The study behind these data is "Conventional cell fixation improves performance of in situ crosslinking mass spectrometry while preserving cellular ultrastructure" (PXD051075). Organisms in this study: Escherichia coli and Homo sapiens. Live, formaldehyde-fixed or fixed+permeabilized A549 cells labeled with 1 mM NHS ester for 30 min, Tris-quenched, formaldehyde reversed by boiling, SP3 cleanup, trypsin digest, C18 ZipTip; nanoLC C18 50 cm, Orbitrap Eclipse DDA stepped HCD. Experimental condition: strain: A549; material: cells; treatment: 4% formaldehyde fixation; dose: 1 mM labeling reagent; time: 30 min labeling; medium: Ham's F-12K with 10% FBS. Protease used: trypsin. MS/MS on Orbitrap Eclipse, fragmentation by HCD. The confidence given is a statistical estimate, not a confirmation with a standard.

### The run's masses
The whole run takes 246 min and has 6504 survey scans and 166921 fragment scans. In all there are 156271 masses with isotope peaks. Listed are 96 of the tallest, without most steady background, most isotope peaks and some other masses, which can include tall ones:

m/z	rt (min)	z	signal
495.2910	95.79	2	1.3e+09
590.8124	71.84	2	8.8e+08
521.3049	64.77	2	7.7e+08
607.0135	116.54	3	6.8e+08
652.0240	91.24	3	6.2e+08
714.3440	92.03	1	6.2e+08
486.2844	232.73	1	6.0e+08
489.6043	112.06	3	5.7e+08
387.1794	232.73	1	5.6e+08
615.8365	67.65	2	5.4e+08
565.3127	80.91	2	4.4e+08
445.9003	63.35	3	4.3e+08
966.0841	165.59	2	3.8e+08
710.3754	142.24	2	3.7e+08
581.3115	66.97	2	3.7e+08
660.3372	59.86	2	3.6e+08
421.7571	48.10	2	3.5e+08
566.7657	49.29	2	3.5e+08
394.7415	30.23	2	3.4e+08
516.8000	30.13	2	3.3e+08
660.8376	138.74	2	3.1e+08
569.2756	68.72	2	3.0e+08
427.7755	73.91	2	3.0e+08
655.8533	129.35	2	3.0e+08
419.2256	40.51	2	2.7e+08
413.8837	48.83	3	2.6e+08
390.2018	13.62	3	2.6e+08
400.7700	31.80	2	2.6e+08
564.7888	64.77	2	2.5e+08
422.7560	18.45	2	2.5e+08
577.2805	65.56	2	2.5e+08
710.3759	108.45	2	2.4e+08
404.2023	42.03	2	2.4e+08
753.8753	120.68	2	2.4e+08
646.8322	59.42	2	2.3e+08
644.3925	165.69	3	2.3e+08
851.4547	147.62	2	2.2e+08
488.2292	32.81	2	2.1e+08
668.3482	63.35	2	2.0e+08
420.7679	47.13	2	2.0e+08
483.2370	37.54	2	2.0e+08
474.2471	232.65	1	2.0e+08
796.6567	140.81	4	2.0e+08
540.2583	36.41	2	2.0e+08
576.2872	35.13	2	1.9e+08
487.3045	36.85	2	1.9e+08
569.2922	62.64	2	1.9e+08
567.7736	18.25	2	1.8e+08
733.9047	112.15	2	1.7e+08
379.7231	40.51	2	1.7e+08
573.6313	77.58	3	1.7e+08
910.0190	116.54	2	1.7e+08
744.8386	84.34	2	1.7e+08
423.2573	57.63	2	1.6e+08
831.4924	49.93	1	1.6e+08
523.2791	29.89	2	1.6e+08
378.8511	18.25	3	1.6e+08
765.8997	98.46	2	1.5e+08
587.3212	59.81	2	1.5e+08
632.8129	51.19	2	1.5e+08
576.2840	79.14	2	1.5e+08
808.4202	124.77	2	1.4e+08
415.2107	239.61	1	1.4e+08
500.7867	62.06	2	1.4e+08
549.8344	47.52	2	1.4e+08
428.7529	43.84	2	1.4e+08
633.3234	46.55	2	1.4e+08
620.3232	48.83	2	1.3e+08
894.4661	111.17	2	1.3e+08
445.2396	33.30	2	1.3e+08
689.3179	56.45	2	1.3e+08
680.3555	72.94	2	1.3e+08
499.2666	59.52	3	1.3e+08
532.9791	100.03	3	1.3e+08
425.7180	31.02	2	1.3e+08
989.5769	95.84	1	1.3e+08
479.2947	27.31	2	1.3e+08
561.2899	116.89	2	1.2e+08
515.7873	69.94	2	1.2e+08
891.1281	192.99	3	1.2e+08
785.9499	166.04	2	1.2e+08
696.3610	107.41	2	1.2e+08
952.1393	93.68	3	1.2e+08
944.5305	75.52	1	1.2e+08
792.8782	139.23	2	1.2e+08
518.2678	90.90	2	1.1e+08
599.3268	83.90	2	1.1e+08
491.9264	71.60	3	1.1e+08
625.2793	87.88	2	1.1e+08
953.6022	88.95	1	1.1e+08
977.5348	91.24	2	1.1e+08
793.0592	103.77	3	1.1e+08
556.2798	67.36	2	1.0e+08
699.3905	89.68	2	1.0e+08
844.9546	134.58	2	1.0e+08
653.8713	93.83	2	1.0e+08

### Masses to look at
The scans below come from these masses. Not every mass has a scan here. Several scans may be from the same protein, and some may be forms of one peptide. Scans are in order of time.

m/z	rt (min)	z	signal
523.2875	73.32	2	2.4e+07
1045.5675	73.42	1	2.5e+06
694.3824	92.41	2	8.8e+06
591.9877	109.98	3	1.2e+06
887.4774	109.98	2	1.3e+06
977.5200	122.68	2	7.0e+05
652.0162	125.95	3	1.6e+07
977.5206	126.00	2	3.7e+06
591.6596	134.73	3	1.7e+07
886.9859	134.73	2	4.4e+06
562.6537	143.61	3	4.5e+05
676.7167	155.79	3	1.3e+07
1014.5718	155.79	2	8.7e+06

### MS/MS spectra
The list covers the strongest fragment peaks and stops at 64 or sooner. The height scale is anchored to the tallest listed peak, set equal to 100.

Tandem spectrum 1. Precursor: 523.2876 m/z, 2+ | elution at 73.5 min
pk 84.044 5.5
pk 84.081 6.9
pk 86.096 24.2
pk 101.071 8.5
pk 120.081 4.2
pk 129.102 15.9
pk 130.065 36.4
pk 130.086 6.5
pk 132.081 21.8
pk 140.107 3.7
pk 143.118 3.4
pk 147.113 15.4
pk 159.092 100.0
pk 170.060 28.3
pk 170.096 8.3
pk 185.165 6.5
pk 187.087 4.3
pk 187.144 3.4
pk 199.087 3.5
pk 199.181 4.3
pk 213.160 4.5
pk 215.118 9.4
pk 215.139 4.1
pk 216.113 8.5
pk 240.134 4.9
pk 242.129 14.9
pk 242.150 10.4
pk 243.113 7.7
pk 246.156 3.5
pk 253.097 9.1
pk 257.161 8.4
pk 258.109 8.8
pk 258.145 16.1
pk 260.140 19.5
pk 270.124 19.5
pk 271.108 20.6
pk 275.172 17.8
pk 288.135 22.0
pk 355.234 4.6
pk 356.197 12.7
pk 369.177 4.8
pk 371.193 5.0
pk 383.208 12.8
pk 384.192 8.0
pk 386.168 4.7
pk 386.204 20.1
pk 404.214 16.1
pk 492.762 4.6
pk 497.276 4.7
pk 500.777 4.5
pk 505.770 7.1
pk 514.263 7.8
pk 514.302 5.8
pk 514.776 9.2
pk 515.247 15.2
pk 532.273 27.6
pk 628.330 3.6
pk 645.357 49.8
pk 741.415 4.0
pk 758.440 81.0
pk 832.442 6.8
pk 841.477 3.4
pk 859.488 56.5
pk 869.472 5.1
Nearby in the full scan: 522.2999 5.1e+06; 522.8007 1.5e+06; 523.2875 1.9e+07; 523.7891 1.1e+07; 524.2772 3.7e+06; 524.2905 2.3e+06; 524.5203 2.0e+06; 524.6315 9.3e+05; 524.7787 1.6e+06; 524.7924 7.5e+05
Leading candidate: WTLLQEQK [firm]
Source protein: Keratin, type II cytoskeletal 7 (KRT7, P08729) (or a close relative)
What each peak is: imm E-H2O 84.044; imm K-NH3 84.081; imm L/I 86.096; imm Q 101.071; y1-H2O 129.102; y1-NH3 130.086; y1 147.113; imm W 159.092; TL-CO internal 187.144; TL internal 215.139; LQ internal 242.150; y2-H2O 257.161; QE internal 258.109; y2-NH3 258.145; a2 260.140; b2-H2O 270.124; y2 275.172; b2 288.135; LLQ internal 355.234; LQE internal 371.193; b3-H2O 383.208; QEQ internal 386.168; y3-H2O 386.204; y3 404.214; y4-H2O 514.263; b4 514.302; prec-NH3^2 514.776; y4-NH3 515.247; y4 532.273; y5-NH3 628.330; y5 645.357; y6-NH3 741.415; y6 758.440; y7-H2O 841.477; y7 859.488

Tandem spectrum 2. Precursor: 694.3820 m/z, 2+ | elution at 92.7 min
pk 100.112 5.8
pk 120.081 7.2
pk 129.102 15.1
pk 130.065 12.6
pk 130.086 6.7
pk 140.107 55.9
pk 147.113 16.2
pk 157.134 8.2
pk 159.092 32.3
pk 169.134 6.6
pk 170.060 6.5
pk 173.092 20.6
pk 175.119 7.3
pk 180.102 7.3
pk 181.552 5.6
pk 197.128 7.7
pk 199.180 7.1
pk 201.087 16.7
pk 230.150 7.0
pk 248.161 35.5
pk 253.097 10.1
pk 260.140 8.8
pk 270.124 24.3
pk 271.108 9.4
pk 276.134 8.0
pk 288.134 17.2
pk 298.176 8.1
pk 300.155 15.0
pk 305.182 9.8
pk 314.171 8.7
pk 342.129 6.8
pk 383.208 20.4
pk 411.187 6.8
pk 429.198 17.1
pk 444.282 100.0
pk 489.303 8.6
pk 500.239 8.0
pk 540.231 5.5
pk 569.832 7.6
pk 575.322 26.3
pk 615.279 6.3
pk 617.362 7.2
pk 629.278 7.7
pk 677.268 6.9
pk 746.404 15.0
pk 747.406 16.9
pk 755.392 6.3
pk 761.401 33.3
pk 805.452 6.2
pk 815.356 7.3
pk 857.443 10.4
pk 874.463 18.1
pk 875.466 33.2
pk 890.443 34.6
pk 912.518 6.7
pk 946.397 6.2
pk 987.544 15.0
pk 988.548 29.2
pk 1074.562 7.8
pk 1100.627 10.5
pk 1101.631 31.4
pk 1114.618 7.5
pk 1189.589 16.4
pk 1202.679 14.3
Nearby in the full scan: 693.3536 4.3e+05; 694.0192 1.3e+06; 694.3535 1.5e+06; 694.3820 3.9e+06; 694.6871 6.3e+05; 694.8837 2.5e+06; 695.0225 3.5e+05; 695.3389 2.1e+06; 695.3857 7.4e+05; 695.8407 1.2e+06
Compared with scan 1, this peptide measures about 342.19 Da heavier. Recurring here: that scan's b2 and y1. Shifted by that mass: scan 1's y2 to 617.362 (y5 here), y3 to 746.404 (y6 here), y4 to 874.463 (y7 here), y5 to 987.544 (y8 here), y6 to 1100.627 (y9 here).
Leading candidate: WTLLQEQK[+56.0262]SAK [good]
Source protein: Keratin, type II cytoskeletal 7 (KRT7, P08729) (or a close relative)
What each peak is: y1-H2O 129.102; y1-NH3 130.086; y1 147.113; imm W 159.092; a2 260.140; b2-H2O 270.124; b2 288.134; y3 305.182; b3-H2O 383.208; y4 489.303; y5 617.362; y6 746.404; y7-NH3 857.443; y7 874.463; y8 987.544; y9 1100.627

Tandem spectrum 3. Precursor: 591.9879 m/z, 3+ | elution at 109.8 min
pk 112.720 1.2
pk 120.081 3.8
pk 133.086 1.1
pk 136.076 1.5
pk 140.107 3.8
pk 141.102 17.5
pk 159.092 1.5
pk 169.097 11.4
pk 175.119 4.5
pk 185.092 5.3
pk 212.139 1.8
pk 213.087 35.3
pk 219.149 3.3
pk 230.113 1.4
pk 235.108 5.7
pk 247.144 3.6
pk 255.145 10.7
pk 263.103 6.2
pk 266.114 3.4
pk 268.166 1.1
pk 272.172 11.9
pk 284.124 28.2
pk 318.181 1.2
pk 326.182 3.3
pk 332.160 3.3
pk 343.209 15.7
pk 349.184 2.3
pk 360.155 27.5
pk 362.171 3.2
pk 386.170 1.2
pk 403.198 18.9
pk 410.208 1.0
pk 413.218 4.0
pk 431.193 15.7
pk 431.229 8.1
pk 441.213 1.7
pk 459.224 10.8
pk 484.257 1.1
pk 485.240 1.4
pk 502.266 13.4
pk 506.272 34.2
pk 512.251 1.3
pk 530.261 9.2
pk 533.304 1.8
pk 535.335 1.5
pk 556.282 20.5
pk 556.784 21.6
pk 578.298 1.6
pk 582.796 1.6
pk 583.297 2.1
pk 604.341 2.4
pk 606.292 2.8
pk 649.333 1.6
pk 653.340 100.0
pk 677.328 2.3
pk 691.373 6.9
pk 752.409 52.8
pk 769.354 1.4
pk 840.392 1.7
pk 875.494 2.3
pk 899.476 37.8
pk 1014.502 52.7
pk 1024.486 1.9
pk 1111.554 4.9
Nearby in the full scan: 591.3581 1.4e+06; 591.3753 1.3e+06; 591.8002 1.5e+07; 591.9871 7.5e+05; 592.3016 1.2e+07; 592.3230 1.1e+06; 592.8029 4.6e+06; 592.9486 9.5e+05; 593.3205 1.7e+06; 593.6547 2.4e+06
Leading candidate: WTLLQEQK[+56.0262]SAK[+56.0262]SSR [tentative]
Source protein: Keratin, type II cytoskeletal 7 (KRT7, P08729) (or a close relative), if the peptide is right
What each peak is: imm W 159.092; y1 175.119; y3-NH3 332.160; y3 349.184; y4 533.304; y5 604.341; y6 691.373; y7 875.494

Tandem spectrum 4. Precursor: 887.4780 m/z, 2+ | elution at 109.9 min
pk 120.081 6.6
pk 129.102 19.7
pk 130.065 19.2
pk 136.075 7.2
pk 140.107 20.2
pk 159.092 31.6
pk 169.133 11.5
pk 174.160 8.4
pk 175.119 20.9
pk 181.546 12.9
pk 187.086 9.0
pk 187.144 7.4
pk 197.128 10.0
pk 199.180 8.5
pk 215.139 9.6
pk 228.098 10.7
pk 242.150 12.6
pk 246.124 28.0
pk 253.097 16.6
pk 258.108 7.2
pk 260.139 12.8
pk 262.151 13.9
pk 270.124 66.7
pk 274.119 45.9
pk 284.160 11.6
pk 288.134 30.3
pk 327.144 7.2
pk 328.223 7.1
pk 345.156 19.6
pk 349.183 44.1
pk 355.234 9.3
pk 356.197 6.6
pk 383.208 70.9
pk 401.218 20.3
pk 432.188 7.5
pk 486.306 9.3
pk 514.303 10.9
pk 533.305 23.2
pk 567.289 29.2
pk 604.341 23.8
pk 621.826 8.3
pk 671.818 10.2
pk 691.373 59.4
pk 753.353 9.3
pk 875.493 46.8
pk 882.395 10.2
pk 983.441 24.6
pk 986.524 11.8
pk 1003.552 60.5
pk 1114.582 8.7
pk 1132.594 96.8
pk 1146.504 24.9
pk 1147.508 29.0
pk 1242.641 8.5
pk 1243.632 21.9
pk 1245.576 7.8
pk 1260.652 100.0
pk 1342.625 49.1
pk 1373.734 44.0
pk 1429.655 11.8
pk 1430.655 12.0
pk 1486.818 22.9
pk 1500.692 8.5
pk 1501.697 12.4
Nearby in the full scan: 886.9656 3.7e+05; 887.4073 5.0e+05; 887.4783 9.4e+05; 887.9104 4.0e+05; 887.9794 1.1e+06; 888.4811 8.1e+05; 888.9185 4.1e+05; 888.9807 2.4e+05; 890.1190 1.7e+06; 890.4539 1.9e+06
Relative to scan 2, this peptide measures about 386.19 Da heavier. Shared peaks include that scan's b2. Moved by the same mass: scan 2's y1 to 533.305 (y4 here), y3 to 691.373 (y6 here), y4 to 875.493 (y7 here), y5 to 1003.552 (y8 here), y6 to 1132.594 (y9 here).
Leading candidate: WTLLQEQK[+56.0262]SAK[+56.0262]SSR [good]
Source protein: Keratin, type II cytoskeletal 7 (KRT7, P08729) (or a close relative)
What each peak is: imm W 159.092; y1 175.119; TL-CO internal 187.144; TL-H2O internal 197.128; TL internal 215.139; LQ internal 242.150; QE internal 258.108; a2 260.139; y2 262.151; b2-H2O 270.124; b2 288.134; TLL internal 328.223; y3 349.183; LLQ internal 355.234; b3-H2O 383.208; b3 401.218; a4 486.306; b4 514.303; y4 533.305; y5 604.341; y10-H2O^2 621.826; y6 691.373; y7 875.493; y8-NH3 986.524; y8 1003.552; y9-H2O 1114.582; y9 1132.594; y10-H2O 1242.641; y10-NH3 1243.632; y10 1260.652; y11 1373.734; y12 1486.818

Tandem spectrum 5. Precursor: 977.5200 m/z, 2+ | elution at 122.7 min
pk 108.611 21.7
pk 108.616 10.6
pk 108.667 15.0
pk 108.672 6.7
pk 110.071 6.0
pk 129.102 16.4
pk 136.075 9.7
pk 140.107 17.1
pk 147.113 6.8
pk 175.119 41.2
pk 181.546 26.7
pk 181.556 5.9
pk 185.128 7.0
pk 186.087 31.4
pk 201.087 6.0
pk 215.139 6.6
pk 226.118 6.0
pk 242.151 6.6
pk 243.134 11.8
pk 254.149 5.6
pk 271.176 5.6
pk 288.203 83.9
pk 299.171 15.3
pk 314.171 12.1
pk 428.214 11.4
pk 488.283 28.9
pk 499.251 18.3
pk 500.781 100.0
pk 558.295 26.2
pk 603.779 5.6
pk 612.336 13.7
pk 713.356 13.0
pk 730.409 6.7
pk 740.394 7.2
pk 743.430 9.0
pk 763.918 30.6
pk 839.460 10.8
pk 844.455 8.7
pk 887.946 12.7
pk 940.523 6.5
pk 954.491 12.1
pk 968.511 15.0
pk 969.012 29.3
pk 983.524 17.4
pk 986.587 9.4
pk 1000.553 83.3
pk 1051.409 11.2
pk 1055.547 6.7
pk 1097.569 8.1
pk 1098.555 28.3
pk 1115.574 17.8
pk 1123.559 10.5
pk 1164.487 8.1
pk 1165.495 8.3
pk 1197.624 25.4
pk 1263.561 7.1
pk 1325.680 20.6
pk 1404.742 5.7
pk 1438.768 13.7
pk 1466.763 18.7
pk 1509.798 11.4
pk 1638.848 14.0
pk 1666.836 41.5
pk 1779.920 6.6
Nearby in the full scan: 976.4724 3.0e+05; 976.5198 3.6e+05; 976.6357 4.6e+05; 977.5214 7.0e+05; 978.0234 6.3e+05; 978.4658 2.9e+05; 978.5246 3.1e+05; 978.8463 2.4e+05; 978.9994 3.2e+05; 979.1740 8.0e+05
Leading candidate: GQLEALQVDGGRLEAELR [firm]
Source protein: Keratin, type II cytoskeletal 7 (KRT7, P08729) (or a close relative)
What each peak is: y1 175.119; AL internal 185.128; b2 186.087; EA internal 201.087; LE-CO internal 215.139; QL internal 242.151; LE internal 243.134; a3 271.176; y2 288.203; b3 299.171; LEA internal 314.171; b4 428.214; y4 488.283; b5 499.251; y9^2 500.781; y10^2 558.295; b6 612.336; y6 730.409; b7 740.394; y14^2 763.918; b8 839.460; b9 954.491; prec-H2O^2 968.511; prec-NH3^2 969.012; y9-NH3 983.524; y9 1000.553; y10-H2O 1097.569; y10-NH3 1098.555; y10 1115.574; y11-NH3 1197.624; y12-NH3 1325.680; y13-NH3 1438.768; b14 1466.763; y14-NH3 1509.798; y15-NH3 1638.848; b16 1666.836; b17 1779.920

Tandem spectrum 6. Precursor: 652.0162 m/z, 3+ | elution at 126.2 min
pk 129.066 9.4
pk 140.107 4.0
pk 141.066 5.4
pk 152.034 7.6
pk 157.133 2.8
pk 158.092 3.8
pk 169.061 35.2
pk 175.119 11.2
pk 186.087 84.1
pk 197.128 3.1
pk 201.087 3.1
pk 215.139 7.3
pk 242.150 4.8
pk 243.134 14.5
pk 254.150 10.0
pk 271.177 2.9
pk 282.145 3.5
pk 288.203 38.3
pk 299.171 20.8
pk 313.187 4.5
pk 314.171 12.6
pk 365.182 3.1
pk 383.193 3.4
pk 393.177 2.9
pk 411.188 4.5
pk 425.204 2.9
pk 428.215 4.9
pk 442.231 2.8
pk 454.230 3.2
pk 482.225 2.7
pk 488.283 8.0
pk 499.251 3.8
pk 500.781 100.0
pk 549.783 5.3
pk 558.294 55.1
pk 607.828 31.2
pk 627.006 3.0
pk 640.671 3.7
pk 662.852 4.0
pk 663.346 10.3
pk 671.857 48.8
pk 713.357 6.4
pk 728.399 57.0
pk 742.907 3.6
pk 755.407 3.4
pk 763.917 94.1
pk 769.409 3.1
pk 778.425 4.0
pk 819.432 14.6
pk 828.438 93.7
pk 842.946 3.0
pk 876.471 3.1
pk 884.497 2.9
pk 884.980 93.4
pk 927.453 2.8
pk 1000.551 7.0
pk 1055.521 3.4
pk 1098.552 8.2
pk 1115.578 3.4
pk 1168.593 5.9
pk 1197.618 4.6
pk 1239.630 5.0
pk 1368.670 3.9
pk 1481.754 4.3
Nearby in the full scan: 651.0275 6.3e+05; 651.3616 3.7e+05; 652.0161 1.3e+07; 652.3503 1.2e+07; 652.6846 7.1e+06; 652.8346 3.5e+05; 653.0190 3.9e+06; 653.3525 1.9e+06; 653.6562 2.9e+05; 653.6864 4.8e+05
Same neutral mass as scan 5, in a different charge state, but 3 min later. Shared peaks include scan 5's y1, y2, y4, y9, y9^2, y10, y10^2 and y14^2.
Leading candidate: GQLEALQVDGGRLEAELR [firm]
Source protein: Keratin, type II cytoskeletal 7 (KRT7, P08729) (or a close relative)
What each peak is: a2 158.092; b2-NH3 169.061; y1 175.119; b2 186.087; EA internal 201.087; LE-CO internal 215.139; QL internal 242.150; LE internal 243.134; a3 271.177; b3-NH3 282.145; y2 288.203; b3 299.171; ALQ internal 313.187; LEA internal 314.171; b4-NH3 411.188; b4 428.215; QLEA internal 442.231; b5-NH3 482.225; y4 488.283; b5 499.251; y9^2 500.781; y10-NH3^2 549.783; y10^2 558.294; y11^2 607.828; y12-H2O^2 662.852; y12-NH3^2 663.346; y12^2 671.857; y13^2 728.399; y14-NH3^2 755.407; y14^2 763.917; b15^2 769.409; y15-H2O^2 819.432; y15^2 828.438; y16-NH3^2 876.471; y16^2 884.980; y9 1000.551; y10-NH3 1098.552; y10 1115.578; y11-NH3 1197.618

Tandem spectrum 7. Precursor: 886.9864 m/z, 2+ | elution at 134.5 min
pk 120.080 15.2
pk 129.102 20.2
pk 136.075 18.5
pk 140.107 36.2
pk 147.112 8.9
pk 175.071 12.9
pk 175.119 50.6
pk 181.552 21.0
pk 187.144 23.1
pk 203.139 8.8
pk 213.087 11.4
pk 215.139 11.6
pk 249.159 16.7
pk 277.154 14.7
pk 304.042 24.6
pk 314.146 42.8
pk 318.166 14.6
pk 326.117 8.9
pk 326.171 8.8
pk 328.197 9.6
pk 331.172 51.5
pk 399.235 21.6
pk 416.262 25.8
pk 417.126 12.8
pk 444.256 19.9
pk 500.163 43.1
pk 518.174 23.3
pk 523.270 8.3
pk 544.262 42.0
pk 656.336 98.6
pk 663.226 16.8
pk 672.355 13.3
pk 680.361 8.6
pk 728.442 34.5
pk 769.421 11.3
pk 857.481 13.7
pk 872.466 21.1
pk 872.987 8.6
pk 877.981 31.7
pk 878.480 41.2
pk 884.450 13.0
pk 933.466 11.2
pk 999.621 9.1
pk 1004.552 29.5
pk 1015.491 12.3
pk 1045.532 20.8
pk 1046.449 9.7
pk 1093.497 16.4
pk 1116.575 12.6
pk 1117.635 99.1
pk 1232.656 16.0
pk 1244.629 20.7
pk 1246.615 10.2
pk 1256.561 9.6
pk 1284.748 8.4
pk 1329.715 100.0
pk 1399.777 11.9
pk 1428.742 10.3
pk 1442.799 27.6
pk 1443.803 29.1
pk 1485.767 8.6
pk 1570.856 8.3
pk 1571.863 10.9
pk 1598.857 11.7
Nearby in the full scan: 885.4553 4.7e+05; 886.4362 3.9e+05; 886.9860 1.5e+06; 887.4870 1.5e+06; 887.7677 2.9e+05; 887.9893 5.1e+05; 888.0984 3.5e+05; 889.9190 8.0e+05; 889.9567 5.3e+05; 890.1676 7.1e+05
Leading candidate: SSRLPDIFEAQIAGLR [firm]
Source protein: Keratin, type II cytoskeletal 7 (KRT7, P08729) (or a close relative)
What each peak is: imm F 120.080; b2 175.071; y1 175.119; PD internal 213.087; b3-NH3 314.146; LPD internal 326.171; y3-NH3 328.197; b3 331.172; y4-NH3 399.235; y4 416.262; b4 444.256; b9^2 523.270; b6 656.336; y7 728.442; b7 769.421; y8 857.481; prec-H2O^2 877.981; prec-NH3^2 878.480; y9 1004.552; b9 1045.532; b10 1116.575; y10 1117.635; y11 1232.656; b11 1244.629; y12 1329.715; b13 1428.742; y13 1442.799; y13 isotope 1443.803; b14 1485.767; a15 1570.856; a15 isotope 1571.863; b15 1598.857

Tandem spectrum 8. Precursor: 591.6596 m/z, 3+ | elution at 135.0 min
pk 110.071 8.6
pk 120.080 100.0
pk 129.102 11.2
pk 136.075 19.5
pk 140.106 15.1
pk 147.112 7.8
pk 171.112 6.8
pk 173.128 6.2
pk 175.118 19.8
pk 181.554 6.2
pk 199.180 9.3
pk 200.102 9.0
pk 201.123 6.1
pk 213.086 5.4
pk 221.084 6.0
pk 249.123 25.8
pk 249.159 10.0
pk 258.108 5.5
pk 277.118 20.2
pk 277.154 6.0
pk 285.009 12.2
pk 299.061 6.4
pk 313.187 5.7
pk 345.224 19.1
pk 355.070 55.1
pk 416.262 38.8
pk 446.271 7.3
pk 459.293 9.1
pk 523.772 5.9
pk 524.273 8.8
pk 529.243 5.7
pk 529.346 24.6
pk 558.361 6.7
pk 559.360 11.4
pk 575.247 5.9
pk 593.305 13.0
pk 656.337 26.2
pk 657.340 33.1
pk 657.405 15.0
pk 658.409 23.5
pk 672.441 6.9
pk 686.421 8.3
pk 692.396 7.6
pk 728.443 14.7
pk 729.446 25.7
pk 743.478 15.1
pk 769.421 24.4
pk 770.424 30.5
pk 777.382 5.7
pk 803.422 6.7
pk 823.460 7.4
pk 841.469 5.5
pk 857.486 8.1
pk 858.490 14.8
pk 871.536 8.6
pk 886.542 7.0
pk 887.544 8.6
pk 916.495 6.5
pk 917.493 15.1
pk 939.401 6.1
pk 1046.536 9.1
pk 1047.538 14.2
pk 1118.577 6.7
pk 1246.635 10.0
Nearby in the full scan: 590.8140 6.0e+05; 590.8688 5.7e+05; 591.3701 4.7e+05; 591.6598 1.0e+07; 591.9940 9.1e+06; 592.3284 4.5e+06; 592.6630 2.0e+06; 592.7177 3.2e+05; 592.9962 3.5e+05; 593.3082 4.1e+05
The same neutral mass as scan 7, at another charge and at about the same time. Shared peaks include scan 7's b6, b7, y1, y4, y7 and y8.
Leading candidate: SSRLPDIFEAQIAGLR [firm]
Source protein: Keratin, type II cytoskeletal 7 (KRT7, P08729) (or a close relative)
What each peak is: imm F 120.080; y1 175.118; AQI internal 313.187; y3 345.224; y4 416.262; y5 529.346; b6 656.337; y6 657.405; y7 728.443; b7 769.421; y8 857.486; b8 916.495

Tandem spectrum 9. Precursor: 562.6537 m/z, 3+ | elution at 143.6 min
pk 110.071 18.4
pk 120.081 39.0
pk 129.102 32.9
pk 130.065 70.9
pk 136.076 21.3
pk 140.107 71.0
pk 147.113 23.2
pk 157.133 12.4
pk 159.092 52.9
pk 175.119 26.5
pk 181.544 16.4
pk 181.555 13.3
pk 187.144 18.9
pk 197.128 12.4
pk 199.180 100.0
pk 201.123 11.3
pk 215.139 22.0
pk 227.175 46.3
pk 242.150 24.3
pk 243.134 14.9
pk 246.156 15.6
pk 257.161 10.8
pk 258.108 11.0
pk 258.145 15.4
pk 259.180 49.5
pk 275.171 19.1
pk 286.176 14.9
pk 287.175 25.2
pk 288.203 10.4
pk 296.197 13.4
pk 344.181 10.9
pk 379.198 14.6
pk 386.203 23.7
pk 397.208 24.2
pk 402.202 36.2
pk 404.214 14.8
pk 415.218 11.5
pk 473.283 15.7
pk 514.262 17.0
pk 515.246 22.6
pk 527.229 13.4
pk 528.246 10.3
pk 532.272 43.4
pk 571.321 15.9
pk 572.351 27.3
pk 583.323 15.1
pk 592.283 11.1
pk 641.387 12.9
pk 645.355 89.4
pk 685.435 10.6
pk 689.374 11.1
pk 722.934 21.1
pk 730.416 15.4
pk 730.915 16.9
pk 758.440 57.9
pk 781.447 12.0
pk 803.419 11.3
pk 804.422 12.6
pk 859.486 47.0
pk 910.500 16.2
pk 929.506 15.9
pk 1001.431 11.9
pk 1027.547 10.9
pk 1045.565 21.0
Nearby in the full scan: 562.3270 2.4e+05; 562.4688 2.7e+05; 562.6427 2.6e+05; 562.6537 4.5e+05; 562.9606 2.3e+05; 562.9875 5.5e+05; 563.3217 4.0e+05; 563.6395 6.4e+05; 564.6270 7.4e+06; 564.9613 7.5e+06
Against scan 1, the neutral mass is about 640.38 Da heavier. Recurring here: that scan's y1, y2, y3, y4, y5, y6 and y7.
Leading candidate: LLETK[+56.0262]WTLLQEQK [good]
Source protein: Keratin, type II cytoskeletal 7 (KRT7, P08729) (or a close relative)
What each peak is: y1-H2O 129.102; y1 147.113; imm W 159.092; TL-CO internal 187.144; TL-H2O internal 197.128; a2 199.180; TL internal 215.139; b2 227.175; LQ internal 242.150; LE internal 243.134; y2-H2O 257.161; QE internal 258.108; y2-NH3 258.145; y2 275.171; TK[+56.0262] internal 286.176; LET internal 344.181; y3-H2O 386.203; ETK[+56.0262]-H2O internal 397.208; y3 404.214; ETK[+56.0262] internal 415.218; y4-H2O 514.262; y4-NH3 515.246; y4 532.272; b5 641.387; y5 645.355; y6 758.440; y7 859.486; b7-H2O 910.500; y8-H2O 1027.547; y8 1045.565

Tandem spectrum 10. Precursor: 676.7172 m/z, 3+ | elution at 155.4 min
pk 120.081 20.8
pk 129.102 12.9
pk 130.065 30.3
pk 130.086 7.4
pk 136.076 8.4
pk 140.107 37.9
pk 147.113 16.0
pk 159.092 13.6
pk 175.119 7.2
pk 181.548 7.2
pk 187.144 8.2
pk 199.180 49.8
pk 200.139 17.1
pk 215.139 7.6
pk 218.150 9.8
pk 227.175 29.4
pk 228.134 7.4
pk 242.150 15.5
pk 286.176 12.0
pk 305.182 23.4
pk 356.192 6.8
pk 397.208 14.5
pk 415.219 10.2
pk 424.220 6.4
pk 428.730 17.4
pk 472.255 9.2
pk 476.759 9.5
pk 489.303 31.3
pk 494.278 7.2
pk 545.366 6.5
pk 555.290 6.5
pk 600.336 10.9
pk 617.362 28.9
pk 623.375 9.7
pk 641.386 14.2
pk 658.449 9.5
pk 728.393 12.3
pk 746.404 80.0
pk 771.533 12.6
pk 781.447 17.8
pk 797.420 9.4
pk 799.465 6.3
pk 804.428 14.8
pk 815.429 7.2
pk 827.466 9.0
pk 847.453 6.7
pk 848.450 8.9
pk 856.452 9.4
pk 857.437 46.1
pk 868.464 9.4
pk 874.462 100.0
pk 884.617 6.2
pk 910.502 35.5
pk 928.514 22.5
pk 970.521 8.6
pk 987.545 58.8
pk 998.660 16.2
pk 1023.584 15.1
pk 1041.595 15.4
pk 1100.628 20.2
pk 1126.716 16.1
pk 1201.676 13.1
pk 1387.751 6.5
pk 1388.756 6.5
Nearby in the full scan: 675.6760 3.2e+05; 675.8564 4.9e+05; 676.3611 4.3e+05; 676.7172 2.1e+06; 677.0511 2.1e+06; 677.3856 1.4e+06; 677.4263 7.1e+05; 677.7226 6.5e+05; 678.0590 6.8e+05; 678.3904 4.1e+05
Relative to scan 9, this peptide measures about 342.19 Da heavier. The peaks in common include scan 9's b2, b5 and y1. Shifted by that mass: scan 9's y2 to 617.362 (y5 here), y3 to 746.404 (y6 here), y4 to 874.462 (y7 here), y5 to 987.545 (y8 here), y6 to 1100.628 (y9 here).
Leading candidate: LLETK[+56.0262]WTLLQEQK[+56.0262]SAK [good]
Source protein: Keratin, type II cytoskeletal 7 (KRT7, P08729) (or a close relative)
What each peak is: y1-H2O 129.102; y1-NH3 130.086; y1 147.113; imm W 159.092; TL-CO internal 187.144; a2 199.180; y2-H2O 200.139; TL internal 215.139; y2 218.150; b2 227.175; LQ internal 242.150; TK[+56.0262] internal 286.176; y3 305.182; ETK[+56.0262]-H2O internal 397.208; ETK[+56.0262] internal 415.219; y7-H2O^2 428.730; TK[+56.0262]W internal 472.255; y4 489.303; y8^2 494.278; y5-NH3 600.336; y5 617.362; b5-H2O 623.375; b5 641.386; y6-H2O 728.393; y6 746.404; b6 827.466; y7-H2O 856.452; y7-NH3 857.437; y7 874.462; b7-H2O 910.502; b7 928.514; y8-NH3 970.521; y8 987.545; b8-H2O 1023.584; b8 1041.595; y9 1100.628; y10 1201.676; y11 1387.751; y11 isotope 1388.756

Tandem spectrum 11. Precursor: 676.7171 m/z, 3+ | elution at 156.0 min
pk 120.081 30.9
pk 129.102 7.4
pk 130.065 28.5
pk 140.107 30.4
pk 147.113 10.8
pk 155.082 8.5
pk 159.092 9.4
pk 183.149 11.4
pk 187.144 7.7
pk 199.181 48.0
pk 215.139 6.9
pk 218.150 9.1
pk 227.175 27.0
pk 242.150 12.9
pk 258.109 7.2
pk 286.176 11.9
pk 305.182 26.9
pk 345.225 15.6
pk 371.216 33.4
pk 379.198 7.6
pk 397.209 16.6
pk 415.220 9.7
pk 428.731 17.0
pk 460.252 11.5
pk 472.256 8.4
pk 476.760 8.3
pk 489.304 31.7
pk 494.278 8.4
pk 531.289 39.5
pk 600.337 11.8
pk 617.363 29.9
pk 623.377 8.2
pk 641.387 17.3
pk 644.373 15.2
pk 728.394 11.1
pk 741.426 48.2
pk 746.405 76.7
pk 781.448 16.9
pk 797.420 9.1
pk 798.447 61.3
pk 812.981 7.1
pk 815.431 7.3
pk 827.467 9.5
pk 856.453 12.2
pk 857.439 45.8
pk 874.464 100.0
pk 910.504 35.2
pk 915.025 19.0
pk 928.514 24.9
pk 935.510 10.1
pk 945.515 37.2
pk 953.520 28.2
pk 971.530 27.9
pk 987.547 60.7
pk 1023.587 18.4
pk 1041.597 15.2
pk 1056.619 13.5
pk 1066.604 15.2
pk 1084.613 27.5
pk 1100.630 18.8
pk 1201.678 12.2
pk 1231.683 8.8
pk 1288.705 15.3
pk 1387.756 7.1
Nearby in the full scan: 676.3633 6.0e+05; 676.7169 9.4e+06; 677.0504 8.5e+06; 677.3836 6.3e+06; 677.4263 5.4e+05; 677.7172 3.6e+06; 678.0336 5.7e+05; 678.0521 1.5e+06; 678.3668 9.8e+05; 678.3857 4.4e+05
The same precursor as scan 10. Recurring here: that scan's y5, y6, y7, y8, y8^2, y9, y10 and y11.
Leading candidate: LLETK[+56.0262]WTLLQEQK[+56.0262]SAK [good]
Source protein: Keratin, type II cytoskeletal 7 (KRT7, P08729) (or a close relative)
What each peak is: y1-H2O 129.102; y1 147.113; imm W 159.092; TL-CO internal 187.144; a2 199.181; TL internal 215.139; y2 218.150; b2 227.175; LQ internal 242.150; QE internal 258.109; TK[+56.0262] internal 286.176; y3 305.182; ETK[+56.0262]-H2O internal 397.209; ETK[+56.0262] internal 415.220; y7-H2O^2 428.731; TK[+56.0262]W internal 472.256; y4 489.304; y8^2 494.278; y5-NH3 600.337; y5 617.363; b5-H2O 623.377; b5 641.387; y6-H2O 728.394; y6 746.405; b6 827.467; y7-H2O 856.453; y7-NH3 857.439; y7 874.464; b7-H2O 910.504; b7 928.514; y8 987.547; b8-H2O 1023.587; b8 1041.597; y9 1100.630; y10 1201.678; y11 1387.756

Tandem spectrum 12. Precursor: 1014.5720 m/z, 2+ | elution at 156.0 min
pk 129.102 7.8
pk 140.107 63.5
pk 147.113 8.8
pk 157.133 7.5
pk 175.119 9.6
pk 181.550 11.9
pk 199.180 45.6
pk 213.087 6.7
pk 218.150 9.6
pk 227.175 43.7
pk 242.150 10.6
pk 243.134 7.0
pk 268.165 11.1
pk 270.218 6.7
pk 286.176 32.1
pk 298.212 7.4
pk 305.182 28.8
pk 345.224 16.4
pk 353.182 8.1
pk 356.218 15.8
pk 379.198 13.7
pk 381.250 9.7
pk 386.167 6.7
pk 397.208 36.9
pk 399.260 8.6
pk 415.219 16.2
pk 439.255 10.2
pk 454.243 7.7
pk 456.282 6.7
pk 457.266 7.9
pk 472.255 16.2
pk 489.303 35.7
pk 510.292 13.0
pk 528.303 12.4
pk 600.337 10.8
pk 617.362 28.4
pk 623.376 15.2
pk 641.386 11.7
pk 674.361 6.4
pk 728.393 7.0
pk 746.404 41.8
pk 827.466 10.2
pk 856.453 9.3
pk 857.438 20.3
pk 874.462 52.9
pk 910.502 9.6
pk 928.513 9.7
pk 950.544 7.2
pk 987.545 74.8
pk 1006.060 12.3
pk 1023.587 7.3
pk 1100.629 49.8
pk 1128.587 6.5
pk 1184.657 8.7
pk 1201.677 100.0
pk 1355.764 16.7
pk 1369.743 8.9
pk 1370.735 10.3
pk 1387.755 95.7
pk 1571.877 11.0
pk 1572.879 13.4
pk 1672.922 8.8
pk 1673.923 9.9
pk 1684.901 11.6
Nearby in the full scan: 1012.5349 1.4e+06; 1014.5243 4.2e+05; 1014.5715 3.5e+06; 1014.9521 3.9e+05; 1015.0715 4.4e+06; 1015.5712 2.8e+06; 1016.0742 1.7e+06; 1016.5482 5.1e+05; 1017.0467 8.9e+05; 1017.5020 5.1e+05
The same neutral mass as scan 11, at another charge and at about the same time. Recurring here: scan 11's y4, y5, y6, y7, y8, y9, y10 and y11.
Leading candidate: LLETK[+56.0262]WTLLQEQK[+56.0262]SAK [good]
Source protein: Keratin, type II cytoskeletal 7 (KRT7, P08729) (or a close relative)
What each peak is: y1-H2O 129.102; y1 147.113; a2 199.180; y2 218.150; b2 227.175; LQ internal 242.150; LE internal 243.134; TK[+56.0262]-H2O internal 268.165; TK[+56.0262] internal 286.176; y3 305.182; b3 356.218; QEQ internal 386.167; ETK[+56.0262]-H2O internal 397.208; ETK[+56.0262] internal 415.219; b4-H2O 439.255; TK[+56.0262]W-H2O internal 454.243; TLLQ internal 456.282; b4 457.266; TK[+56.0262]W internal 472.255; y4 489.303; LETK[+56.0262] internal 528.303; y5-NH3 600.337; y5 617.362; b5-H2O 623.376; b5 641.386; y6-H2O 728.393; y6 746.404; b6 827.466; y7-H2O 856.453; y7-NH3 857.438; y7 874.462; b7-H2O 910.502; b7 928.513; y8 987.545; prec-NH3^2 1006.060; b8-H2O 1023.587; y9 1100.629; y10-NH3 1184.657; y10 1201.677; y11-H2O 1369.743; y11-NH3 1370.735; y11 1387.755; y12 1571.877; y12 isotope 1572.879; y13 1672.922; y13 isotope 1673.923

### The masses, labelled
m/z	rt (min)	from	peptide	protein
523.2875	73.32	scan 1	WTLLQEQK	KRT7 (or a close relative)
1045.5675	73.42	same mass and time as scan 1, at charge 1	WTLLQEQK	KRT7 (or a close relative)
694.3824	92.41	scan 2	WTLLQEQK[+56.0262]SAK	KRT7 (or a close relative)
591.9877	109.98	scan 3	WTLLQEQK[+56.0262]SAK[+56.0262]SSR (only a guess)	KRT7 (or a close relative), if the peptide is right
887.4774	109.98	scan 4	WTLLQEQK[+56.0262]SAK[+56.0262]SSR	KRT7 (or a close relative)
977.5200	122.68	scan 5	GQLEALQVDGGRLEAELR	KRT7 (or a close relative)
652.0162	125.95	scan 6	GQLEALQVDGGRLEAELR	KRT7 (or a close relative)
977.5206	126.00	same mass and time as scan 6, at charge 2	GQLEALQVDGGRLEAELR	KRT7 (or a close relative)
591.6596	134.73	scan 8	SSRLPDIFEAQIAGLR	KRT7 (or a close relative)
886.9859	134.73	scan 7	SSRLPDIFEAQIAGLR	KRT7 (or a close relative)
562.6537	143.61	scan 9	LLETK[+56.0262]WTLLQEQK	KRT7 (or a close relative)
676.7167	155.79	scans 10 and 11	LLETK[+56.0262]WTLLQEQK[+56.0262]SAK	KRT7 (or a close relative)
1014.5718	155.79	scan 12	LLETK[+56.0262]WTLLQEQK[+56.0262]SAK	KRT7 (or a close relative)

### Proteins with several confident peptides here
- Scans 1, 2, 4, 5, 6, 7, 8, 9, 10, 11 and 12: 7 peptides of Keratin, type II cytoskeletal 7 (KRT7, P08729). These scans cover residues 118-167 of its 469 residues. Scan 3 may belong here too.